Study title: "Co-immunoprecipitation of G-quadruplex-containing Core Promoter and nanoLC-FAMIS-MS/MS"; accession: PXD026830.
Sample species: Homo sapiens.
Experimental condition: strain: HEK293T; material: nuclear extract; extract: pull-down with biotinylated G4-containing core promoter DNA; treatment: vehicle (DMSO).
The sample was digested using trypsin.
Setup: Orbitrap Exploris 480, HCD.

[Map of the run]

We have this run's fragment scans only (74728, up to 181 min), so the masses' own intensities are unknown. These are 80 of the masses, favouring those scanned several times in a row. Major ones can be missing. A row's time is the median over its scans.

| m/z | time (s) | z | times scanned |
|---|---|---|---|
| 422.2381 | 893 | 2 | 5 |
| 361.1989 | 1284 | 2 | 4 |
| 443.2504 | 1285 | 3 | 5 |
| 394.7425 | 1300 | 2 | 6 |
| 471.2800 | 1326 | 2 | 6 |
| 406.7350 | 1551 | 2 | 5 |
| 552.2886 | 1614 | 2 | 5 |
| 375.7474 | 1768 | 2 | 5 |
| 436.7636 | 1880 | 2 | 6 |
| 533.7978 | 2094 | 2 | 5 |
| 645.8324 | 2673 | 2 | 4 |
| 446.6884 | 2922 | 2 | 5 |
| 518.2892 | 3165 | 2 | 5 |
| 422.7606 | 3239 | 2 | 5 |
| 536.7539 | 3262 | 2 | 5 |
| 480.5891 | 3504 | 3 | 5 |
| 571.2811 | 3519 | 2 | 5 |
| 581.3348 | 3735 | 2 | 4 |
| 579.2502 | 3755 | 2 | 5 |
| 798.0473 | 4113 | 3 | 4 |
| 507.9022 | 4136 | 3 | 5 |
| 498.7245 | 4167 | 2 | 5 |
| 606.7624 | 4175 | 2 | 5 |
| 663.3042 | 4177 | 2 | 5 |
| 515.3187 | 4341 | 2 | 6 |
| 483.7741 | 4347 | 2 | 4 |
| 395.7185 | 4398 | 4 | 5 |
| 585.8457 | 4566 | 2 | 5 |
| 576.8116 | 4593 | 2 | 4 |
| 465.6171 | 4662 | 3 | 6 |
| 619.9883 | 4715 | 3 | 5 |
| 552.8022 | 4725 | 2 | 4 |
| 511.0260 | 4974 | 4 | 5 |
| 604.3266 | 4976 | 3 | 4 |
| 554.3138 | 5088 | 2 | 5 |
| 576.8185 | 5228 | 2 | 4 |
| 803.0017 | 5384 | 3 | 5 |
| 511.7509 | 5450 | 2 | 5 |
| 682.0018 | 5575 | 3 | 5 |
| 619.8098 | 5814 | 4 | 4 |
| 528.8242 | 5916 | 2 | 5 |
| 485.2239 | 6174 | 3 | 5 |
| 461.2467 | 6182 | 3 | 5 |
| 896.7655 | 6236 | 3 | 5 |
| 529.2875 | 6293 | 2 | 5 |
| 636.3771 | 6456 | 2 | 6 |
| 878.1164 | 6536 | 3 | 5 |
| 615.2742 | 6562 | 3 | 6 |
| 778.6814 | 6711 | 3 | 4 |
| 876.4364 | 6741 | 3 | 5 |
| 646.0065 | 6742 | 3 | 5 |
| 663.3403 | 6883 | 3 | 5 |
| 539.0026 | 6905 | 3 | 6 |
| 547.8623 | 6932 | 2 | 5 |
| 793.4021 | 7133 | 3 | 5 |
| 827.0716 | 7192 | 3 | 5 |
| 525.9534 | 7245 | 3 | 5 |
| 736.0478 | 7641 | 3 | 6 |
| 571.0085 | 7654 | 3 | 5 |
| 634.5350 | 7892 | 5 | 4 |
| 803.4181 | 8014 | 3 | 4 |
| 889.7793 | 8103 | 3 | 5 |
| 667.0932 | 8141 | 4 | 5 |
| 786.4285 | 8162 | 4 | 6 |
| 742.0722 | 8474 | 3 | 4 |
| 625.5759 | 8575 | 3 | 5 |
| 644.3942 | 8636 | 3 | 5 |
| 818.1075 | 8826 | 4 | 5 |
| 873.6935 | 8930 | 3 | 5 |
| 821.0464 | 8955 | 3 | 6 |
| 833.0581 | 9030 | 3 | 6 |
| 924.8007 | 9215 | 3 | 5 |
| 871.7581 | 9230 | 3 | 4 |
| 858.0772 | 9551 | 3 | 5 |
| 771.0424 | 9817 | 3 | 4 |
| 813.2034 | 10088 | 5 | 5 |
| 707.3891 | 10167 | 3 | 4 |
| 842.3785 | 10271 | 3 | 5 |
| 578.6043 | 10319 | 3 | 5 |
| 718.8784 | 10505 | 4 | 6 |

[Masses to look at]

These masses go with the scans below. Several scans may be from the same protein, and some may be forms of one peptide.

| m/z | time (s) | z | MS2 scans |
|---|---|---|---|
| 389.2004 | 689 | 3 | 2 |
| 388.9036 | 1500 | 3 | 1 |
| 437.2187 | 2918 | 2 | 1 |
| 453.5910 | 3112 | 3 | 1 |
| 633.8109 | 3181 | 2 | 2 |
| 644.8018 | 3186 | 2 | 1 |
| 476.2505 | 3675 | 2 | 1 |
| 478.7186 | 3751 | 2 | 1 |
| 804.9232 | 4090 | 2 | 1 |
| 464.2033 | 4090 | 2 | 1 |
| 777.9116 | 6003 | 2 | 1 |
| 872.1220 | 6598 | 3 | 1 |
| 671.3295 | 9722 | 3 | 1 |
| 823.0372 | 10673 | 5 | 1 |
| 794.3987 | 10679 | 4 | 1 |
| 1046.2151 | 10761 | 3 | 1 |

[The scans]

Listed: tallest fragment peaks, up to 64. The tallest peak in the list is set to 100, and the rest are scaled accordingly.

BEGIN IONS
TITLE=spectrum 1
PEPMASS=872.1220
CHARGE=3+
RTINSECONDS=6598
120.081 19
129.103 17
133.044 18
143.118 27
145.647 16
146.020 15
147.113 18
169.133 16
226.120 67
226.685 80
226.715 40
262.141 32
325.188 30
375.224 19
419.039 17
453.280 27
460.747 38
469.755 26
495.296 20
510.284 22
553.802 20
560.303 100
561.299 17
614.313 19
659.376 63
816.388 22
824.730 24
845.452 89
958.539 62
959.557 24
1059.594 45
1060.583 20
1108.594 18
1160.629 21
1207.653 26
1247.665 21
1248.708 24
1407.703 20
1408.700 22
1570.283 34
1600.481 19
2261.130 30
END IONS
Possible peptides: {"GLPQVKPETASVC[Carbamidomethyl]STTLWVGQLDK": 0.99}
Source protein: SR-related and CTD-associated factor 4 (SCAF4, O95104)
Fragment assignments:
129.103 y1-H2O
133.044 imm(C(cam))
143.118 a2
147.113 y1
226.120 int. PQ
262.141 y2
325.188 int. PQV
375.224 y3
453.280 int. PQVK
495.296 b5
560.303 y5
659.376 y6
845.452 y7
958.539 y8
1059.594 y9
1108.594 b11
1160.629 y10
1207.653 b12
1247.665 y11
1407.703 y12
1408.700 y12 isotope

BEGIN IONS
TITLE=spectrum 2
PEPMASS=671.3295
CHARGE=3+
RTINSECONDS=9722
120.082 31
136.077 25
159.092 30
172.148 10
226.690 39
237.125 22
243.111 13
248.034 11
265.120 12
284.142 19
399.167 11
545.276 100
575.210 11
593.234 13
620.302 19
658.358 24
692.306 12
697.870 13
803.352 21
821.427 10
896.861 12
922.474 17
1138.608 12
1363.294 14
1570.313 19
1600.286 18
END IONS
Possible peptides: {"QYWDVELGVTYIPWDK": 0.90}
Source protein: SR-related and CTD-associated factor 4 (SCAF4, O95104)
Fragment assignments:
136.077 imm(Y)
159.092 imm(W)
237.125 int. TY-CO
265.120 int. TY
284.142 int. PW
399.167 int. PWD
545.276 y4
593.234 b4
658.358 y5
692.306 b5
803.352 b6-H2O
821.427 y6
922.474 y7

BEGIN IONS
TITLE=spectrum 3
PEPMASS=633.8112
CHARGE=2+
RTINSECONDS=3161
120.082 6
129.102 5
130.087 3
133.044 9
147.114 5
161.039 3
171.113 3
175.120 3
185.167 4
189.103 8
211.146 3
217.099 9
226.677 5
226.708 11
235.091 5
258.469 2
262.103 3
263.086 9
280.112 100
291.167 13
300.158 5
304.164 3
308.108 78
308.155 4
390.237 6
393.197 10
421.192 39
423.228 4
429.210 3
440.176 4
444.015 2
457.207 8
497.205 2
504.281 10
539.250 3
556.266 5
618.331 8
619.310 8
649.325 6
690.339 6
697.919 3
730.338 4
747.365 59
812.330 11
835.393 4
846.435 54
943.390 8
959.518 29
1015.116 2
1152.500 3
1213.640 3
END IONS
Possible peptides: {"C[Carbamidomethyl]FIVGADNVGSK": 0.99}
Source protein: Large ribosomal subunit protein uL10 (RPLP0, P05388) (or a close relative)
Fragment assignments:
120.082 imm(F)
129.102 y1-H2O
130.087 y1-NH3
133.044 a1
147.114 y1
280.112 a2
291.167 y3
308.108 b2
390.237 y4
393.197 a3
421.192 b3
504.281 y5
619.310 y6
690.339 y7
730.338 y8-NH3
747.365 y8
846.435 y9
959.518 y10

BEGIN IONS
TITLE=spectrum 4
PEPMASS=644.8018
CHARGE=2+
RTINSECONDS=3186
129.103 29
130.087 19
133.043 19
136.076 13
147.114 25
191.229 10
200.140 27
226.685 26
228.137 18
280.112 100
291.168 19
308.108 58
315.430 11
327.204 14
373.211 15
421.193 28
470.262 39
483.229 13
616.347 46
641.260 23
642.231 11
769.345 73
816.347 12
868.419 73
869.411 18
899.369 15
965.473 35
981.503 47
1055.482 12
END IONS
Compared with scan 3, this peptide measures about 21.98 Da heavier. Recurring here: scan 3's b2, b3, y1 and y3. Shifted by that mass: scan 3's y8 to 769.345, y9 to 868.419, y10 to 981.503.
Possible peptides: {"C[Carbamidomethyl]FIVGADNVGSK with a sodium ion in place of a proton (+21.982 Da) (unlocalised)": 0.90}
Source protein: Large ribosomal subunit protein uL10 (RPLP0, P05388) (or a close relative)
Fragment assignments:
129.103 y1-H2O
130.087 y1-NH3
133.043 a1
147.114 y1
228.137 int. VGA
280.112 a2
291.168 y3
308.108 b2
373.211 y4-NH3
421.193 b3
769.345 y8
868.419 y9
899.369 b8
981.503 y10

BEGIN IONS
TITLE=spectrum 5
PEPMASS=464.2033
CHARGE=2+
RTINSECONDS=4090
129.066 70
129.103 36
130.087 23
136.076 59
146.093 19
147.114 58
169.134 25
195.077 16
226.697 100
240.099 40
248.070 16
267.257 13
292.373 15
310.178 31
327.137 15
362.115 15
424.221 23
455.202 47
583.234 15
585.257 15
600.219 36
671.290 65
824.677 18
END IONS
Possible peptides: {"QQSC[Carbamidomethyl]NYK": 0.98}
Source protein: NHP2-like protein 1 (SNU13, P55769)
Fragment assignments:
129.103 y1-H2O
130.087 y1-NH3
136.076 imm(Y)
147.114 y1
240.099 b2-NH3
248.070 int. SC[Carbamidomethyl]
310.178 y2
327.137 y5-H2O^2
362.115 int. SC[Carbamidomethyl]N
424.221 y3
455.202 parent-H2O^2
600.219 b5-H2O
671.290 y5

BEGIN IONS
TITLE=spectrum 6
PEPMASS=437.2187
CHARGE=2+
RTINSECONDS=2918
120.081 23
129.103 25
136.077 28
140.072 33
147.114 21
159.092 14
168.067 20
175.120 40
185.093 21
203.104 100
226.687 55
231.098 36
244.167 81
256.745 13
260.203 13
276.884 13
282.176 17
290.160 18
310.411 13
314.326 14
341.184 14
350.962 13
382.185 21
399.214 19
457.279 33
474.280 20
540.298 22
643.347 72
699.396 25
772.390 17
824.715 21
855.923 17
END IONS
Possible peptides: {"TEADVNPK": 0.98}
Source protein: NHP2-like protein 1 (SNU13, P55769)
Fragment assignments:
129.103 y1-H2O
147.114 y1
203.104 a2
231.098 b2
244.167 y2
341.184 y3-NH3
457.279 y4
643.347 y6
772.390 y7

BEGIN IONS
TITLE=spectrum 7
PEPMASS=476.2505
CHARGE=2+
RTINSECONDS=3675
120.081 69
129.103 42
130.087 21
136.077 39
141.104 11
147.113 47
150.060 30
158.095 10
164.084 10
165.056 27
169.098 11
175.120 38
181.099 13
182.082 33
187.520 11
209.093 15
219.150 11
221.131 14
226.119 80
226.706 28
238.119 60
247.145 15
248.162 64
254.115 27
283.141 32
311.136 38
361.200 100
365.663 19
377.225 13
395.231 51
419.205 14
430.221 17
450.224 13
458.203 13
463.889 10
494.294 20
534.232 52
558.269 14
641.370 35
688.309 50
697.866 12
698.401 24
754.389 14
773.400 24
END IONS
Possible peptides: {"GN[Ammonia-loss]VGFVFTK": 0.70, "none of these": 0.30}
Source protein: Large ribosomal subunit protein uL10 (RPLP0, P05388) (or a close relative), if the peptide is right
Fragment assignments:
120.081 imm(F)
129.103 y1-H2O
130.087 y1-NH3
147.113 y1
226.119 a3
248.162 y2
254.115 b3
283.141 a4
311.136 b4
377.225 y3-H2O
395.231 y3
458.203 b5
494.294 y4
641.370 y5

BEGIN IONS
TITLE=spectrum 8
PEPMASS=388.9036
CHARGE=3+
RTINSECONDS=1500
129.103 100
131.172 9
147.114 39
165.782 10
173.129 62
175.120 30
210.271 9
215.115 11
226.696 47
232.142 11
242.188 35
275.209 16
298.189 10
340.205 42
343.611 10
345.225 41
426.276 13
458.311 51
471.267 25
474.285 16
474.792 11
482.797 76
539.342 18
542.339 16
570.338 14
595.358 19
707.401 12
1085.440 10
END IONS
Possible peptides: {"SLNRVHLLGR": 0.99}
Source protein: Single-stranded DNA-binding protein, mitochondrial (SSBP1, Q04837)
Fragment assignments:
173.129 a2
175.120 y1
215.115 y2-NH3
232.142 y2
298.189 y5^2
345.225 y3
458.311 y4
471.267 b4
474.285 y8-NH3^2
482.797 y8^2
539.342 y9^2
570.338 b5
707.401 b6

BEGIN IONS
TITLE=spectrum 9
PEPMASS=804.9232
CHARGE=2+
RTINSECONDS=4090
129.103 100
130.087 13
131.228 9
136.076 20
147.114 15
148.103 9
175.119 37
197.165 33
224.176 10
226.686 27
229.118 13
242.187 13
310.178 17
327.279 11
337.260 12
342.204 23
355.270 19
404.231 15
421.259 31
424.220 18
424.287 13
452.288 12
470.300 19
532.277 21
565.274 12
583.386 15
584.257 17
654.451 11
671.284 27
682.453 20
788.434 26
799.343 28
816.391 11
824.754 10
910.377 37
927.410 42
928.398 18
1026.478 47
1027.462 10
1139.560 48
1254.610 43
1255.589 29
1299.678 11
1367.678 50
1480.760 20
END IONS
Relative to scan 5, this peptide measures about 681.44 Da heavier. Recurring here: scan 5's y1, y2, y3 and y5.
Possible peptides: {"KLLDLVQQSC[Carbamidomethyl]NYK": 0.99}
Source protein: NHP2-like protein 1 (SNU13, P55769)
Fragment assignments:
129.103 y1-H2O
130.087 y1-NH3
136.076 imm(Y)
147.114 y1
224.176 b2-H2O
229.118 int. LD
242.187 b2
310.178 y2
327.279 a3
337.260 b3-H2O
342.204 int. LLD
355.270 b3
424.220 y3
452.288 b4-H2O
470.300 b4
583.386 b5
584.257 y4
671.284 y5
682.453 b6
799.343 y6
910.377 y7-NH3
927.410 y7
1026.478 y8
1139.560 y9
1254.610 y10
1299.678 b11
1367.678 y11
1480.760 y12

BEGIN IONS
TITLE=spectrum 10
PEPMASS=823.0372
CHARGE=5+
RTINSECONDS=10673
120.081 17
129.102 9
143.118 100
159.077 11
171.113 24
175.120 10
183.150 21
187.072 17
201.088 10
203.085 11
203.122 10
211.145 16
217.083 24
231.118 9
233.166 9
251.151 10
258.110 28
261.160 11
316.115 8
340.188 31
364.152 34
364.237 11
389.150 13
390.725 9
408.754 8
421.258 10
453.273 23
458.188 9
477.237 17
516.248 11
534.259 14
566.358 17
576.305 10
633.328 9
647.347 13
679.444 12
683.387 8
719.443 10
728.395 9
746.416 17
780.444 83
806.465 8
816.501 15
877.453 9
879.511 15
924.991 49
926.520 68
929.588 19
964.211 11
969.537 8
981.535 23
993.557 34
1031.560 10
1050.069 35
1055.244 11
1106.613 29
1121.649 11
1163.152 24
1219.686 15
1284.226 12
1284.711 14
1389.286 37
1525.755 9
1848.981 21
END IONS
Possible peptides: {"GISEFIVMAADAEPLEIILHLPLLC[Carbamidomethyl]EDKNVPYVFVR": 0.99}
Source protein: NHP2-like protein 1 (SNU13, P55769)
Fragment assignments:
120.081 imm(F)
143.118 a2
159.077 int. AD-CO
171.113 b2
175.120 y1
183.150 int. PL-CO
187.072 int. AD
201.088 int. AE
203.085 int. MA
203.122 int. VM-CO
211.145 int. PL
217.083 int. SE
231.118 int. VM
233.166 int. FI-CO
251.151 int. LH
258.110 int. AAD
261.160 int. FI
316.115 int. DAE
340.188 int. EPL
364.152 int. SEF
364.237 int. ILH
389.150 int. MAAD
390.725 y6^2
421.258 y3
453.273 int. PLEI
477.237 int. ISEF
516.248 b5-H2O
534.259 b5
566.358 int. PLEII
647.347 b6
679.444 int. PLEIIL
683.387 y5
728.395 b7-H2O
746.416 b7
780.444 y6
877.453 b8
879.511 y7
924.991 y15^2
926.520 y23^3
969.537 y24^3
981.535 y16^2
993.557 y8
1031.560 y26^3
1050.069 y17^2
1055.244 y27^3
1106.613 y18^2
1121.649 y9
1163.152 y19^2
1219.686 y20^2
1284.226 y21^2
1284.711 b24-H2O^2
1389.286 y23^2
1525.755 y12
1848.981 y15

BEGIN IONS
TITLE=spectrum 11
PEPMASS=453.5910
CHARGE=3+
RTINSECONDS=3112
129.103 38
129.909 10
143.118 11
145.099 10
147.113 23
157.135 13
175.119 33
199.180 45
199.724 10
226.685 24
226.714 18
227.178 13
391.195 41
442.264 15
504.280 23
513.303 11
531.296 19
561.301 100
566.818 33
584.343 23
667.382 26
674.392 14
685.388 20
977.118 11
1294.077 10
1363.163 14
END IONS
Possible peptides: {"KAELAATLGLSER": 0.99}
Source protein: Homeobox protein CDX-2 (CDX2, Q99626)
Fragment assignments:
175.119 y1
391.195 y3
442.264 b4
504.280 y4
513.303 b5
561.301 y5
584.343 b6
667.382 b7-H2O
674.392 y6
685.388 b7

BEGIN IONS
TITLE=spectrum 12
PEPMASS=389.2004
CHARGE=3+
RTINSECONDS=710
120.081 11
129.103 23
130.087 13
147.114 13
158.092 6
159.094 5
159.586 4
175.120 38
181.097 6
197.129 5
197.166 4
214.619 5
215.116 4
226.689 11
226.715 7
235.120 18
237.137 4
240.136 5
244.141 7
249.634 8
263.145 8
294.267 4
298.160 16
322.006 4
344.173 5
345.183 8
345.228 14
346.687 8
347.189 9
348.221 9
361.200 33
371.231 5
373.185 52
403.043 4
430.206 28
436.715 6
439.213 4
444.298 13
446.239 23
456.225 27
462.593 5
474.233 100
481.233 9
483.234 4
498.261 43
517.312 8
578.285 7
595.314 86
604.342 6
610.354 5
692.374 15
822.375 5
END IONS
Possible peptides: {"RSETPPHWR": 0.99}
Source protein: Peptidyl-prolyl cis-trans isomerase G (PPIG, Q13427)
Fragment assignments:
158.092 y1-NH3
159.094 imm(W)
175.120 y1
235.120 int. PH
244.141 b2
249.634 y3^2
298.160 y4^2
344.173 y2-NH3
346.687 y5^2
361.200 y2
373.185 b3
446.239 a4
456.225 b4-H2O
474.233 b4
481.233 y3-NH3
498.261 y3
578.285 y4-NH3
595.314 y4
692.374 y5

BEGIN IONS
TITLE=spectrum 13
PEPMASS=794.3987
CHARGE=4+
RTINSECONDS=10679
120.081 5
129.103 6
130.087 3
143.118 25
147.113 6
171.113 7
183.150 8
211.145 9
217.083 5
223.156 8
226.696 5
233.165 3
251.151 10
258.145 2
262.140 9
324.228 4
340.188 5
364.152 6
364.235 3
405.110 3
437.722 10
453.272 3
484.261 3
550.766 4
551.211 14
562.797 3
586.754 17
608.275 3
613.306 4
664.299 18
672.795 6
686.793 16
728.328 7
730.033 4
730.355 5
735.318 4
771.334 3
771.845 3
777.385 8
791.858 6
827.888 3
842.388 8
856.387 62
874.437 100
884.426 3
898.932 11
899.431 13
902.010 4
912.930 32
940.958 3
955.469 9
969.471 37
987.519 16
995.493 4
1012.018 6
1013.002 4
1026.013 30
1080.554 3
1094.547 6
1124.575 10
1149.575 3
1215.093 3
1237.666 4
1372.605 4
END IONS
Possible peptides: {"GISEFIVMAADAEPLEIILHLPLLC[Carbamidomethyl]EDK + a calcium ion in place of two protons (+37.947 Da) (site open)": 0.90}
Source protein: NHP2-like protein 1 (SNU13, P55769)
Fragment assignments:
120.081 imm(F)
129.103 y1-H2O
130.087 y1-NH3
143.118 a2
147.113 y1
171.113 b2
258.145 b3
262.140 y2
324.228 int. LPL
340.188 int. EPL
364.152 int. SEF
364.235 int. ILH
405.110 int. C[Carbamidomethyl]ED
437.722 y7^2
453.272 int. PLEI
484.261 int. PLLC[Carbamidomethyl]
551.211 y4
562.797 y9^2
613.306 int. PLLC[Carbamidomethyl]E
664.299 y5
728.328 int. PLLC[Carbamidomethyl]ED
777.385 y6
874.437 y7
902.010 y15^2
987.519 y8
1094.547 b20^2
1124.575 y9
1149.575 y20^2
1215.093 y21^2
1237.666 y10

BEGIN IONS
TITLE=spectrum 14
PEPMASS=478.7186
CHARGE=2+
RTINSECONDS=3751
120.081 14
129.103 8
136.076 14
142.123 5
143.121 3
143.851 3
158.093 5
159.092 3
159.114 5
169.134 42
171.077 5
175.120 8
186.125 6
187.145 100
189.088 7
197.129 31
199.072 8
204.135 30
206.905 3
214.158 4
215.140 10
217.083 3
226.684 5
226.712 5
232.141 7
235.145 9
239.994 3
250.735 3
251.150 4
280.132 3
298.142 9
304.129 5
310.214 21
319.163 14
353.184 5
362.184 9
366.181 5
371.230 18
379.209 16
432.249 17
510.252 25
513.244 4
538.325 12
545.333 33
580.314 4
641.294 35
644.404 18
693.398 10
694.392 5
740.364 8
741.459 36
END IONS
Possible peptides: {"ESVMMFGR": 0.99}
Source protein: S1 RNA-binding domain-containing protein 1 (SRBD1, Q8N5C6)
Fragment assignments:
120.081 imm(F)
158.093 y1-NH3
175.120 y1
189.088 a2
199.072 b2-H2O
217.083 b2
232.141 y2
298.142 b3-H2O
362.184 y3-NH3
379.209 y3
510.252 y4
641.294 y5
740.364 y6
Probably mixed in: TIPVILDGK (2+, m/z 478.29): y2 204.135, b2 215.140, y3 319.163, y4 432.249, y5 545.333, y6 644.404, y7 741.459

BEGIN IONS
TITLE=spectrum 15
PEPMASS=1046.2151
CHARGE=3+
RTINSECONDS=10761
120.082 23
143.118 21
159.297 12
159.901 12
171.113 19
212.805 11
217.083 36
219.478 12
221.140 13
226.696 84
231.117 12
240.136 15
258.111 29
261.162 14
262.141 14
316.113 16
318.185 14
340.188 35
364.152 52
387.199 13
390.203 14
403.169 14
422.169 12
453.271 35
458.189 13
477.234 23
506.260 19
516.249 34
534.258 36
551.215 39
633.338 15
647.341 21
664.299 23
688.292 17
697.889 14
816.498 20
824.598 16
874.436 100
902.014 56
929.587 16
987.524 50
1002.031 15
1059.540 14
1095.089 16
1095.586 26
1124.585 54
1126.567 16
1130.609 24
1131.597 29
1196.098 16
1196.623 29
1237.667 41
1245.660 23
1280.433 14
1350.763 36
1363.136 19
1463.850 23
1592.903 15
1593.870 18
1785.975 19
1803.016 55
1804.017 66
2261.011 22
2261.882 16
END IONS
Relative to scan 13, this peptide measures about 37.94 Da lighter. Shared peaks include that scan's y2, y4, y5, y7, y8, y9, y10 and y15^2. Shifted by that mass, divided by the ion's charge: scan 13's y20^2 to 1130.609.
Possible peptides: {"GISEFIVMAADAEPLEIILHLPLLC[Carbamidomethyl]EDK": 0.98}
Source protein: NHP2-like protein 1 (SNU13, P55769)
Fragment assignments:
120.082 imm(F)
143.118 a2
171.113 b2
217.083 int. SE
231.117 int. VM
240.136 b3-H2O
258.111 int. AAD
261.162 int. FI
262.141 y2
316.113 int. DAE
340.188 int. EPL
364.152 int. SEF
390.203 int. EFI
403.169 int. LC[Carbamidomethyl]E
453.271 int. PLEI
477.234 int. ISEF
506.260 a5
516.249 b5-H2O
534.258 b5
551.215 y4
647.341 b6
664.299 y5
874.436 y7
902.014 y15^2
987.524 y8
1095.089 y19^2
1095.586 y19^2 isotope
1124.585 y9
1130.609 y20^2
1237.667 y10
1245.660 y22^2
1350.763 y11
1463.850 y12
1785.975 y15-NH3
1803.016 y15
1804.017 y15 isotope

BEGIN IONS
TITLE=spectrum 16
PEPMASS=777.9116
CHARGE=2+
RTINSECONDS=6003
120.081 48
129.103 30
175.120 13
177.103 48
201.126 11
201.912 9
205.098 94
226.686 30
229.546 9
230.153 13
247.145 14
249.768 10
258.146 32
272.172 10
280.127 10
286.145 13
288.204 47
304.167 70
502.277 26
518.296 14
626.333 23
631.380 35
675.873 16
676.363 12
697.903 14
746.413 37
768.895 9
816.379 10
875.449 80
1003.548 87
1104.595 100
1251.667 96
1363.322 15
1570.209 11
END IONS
Possible peptides: {"GFVFTKEDLTEIR": 0.99}
Source protein: Large ribosomal subunit protein uL10 (RPLP0, P05388) (or a close relative)
Fragment assignments:
120.081 imm(F)
175.120 y1
177.103 a2
205.098 b2
230.153 int. TK
247.145 int. FV
258.146 int. KE
288.204 y2
304.167 b3
502.277 y8^2
518.296 y4
626.333 y10^2
631.380 y5
675.873 y11^2
746.413 y6
875.449 y7
1003.548 y8
1104.595 y9
1251.667 y10

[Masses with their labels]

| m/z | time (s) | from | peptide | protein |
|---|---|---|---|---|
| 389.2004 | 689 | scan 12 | RSETPPHWR | PPIG |
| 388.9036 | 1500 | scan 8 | SLNRVHLLGR | SSBP1 |
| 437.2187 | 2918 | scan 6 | TEADVNPK | SNU13 |
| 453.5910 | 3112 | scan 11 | KAELAATLGLSER | CDX2 |
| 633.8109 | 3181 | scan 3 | C[Carbamidomethyl]FIVGADNVGSK | RPLP0 (or a close relative) |
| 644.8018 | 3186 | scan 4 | C[Carbamidomethyl]FIVGADNVGSK and a sodium ion in place of a proton (+21.982 Da), position not fixed by the fragments | RPLP0 (or a close relative) |
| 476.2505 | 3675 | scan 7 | GN[Ammonia-loss]VGFVFTK (uncertain) | RPLP0 (or a close relative), if the peptide is right |
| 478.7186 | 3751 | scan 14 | ESVMMFGR | SRBD1 |
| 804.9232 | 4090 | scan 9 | KLLDLVQQSC[Carbamidomethyl]NYK | SNU13 |
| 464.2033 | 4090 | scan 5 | QQSC[Carbamidomethyl]NYK | SNU13 |
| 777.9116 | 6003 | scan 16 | GFVFTKEDLTEIR | RPLP0 (or a close relative) |
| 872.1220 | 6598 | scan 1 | GLPQVKPETASVC[Carbamidomethyl]STTLWVGQLDK | SCAF4 |
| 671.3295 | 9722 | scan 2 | QYWDVELGVTYIPWDK | SCAF4 |
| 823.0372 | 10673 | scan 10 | GISEFIVMAADAEPLEIILHLPLLC[Carbamidomethyl]EDKNVPYVFVR | SNU13 |
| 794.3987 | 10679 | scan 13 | GISEFIVMAADAEPLEIILHLPLLC[Carbamidomethyl]EDK and a calcium ion in place of two protons (+37.947 Da), position not fixed by the fragments | SNU13 |
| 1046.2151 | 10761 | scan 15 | GISEFIVMAADAEPLEIILHLPLLC[Carbamidomethyl]EDK | SNU13 |

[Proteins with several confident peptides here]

- Scans 1 and 2: 2 peptides of SR-related and CTD-associated factor 4 (SCAF4, O95104). These scans cover residues 494-517 and 591-606 of its 1147 residues.
- Scans 3, 4 and 16: 2 peptides of Large ribosomal subunit protein uL10 (RPLP0, P05388). These scans cover residues 27-38 and 87-99 of its 317 residues. Each could also come from a close relative. Scan 7 may belong here too.
- Scans 5, 6, 9, 10, 13 and 15: 5 peptides of NHP2-like protein 1 (SNU13, P55769). These scans cover residues 2-9, 21-33 and 49-84 of its 128 residues.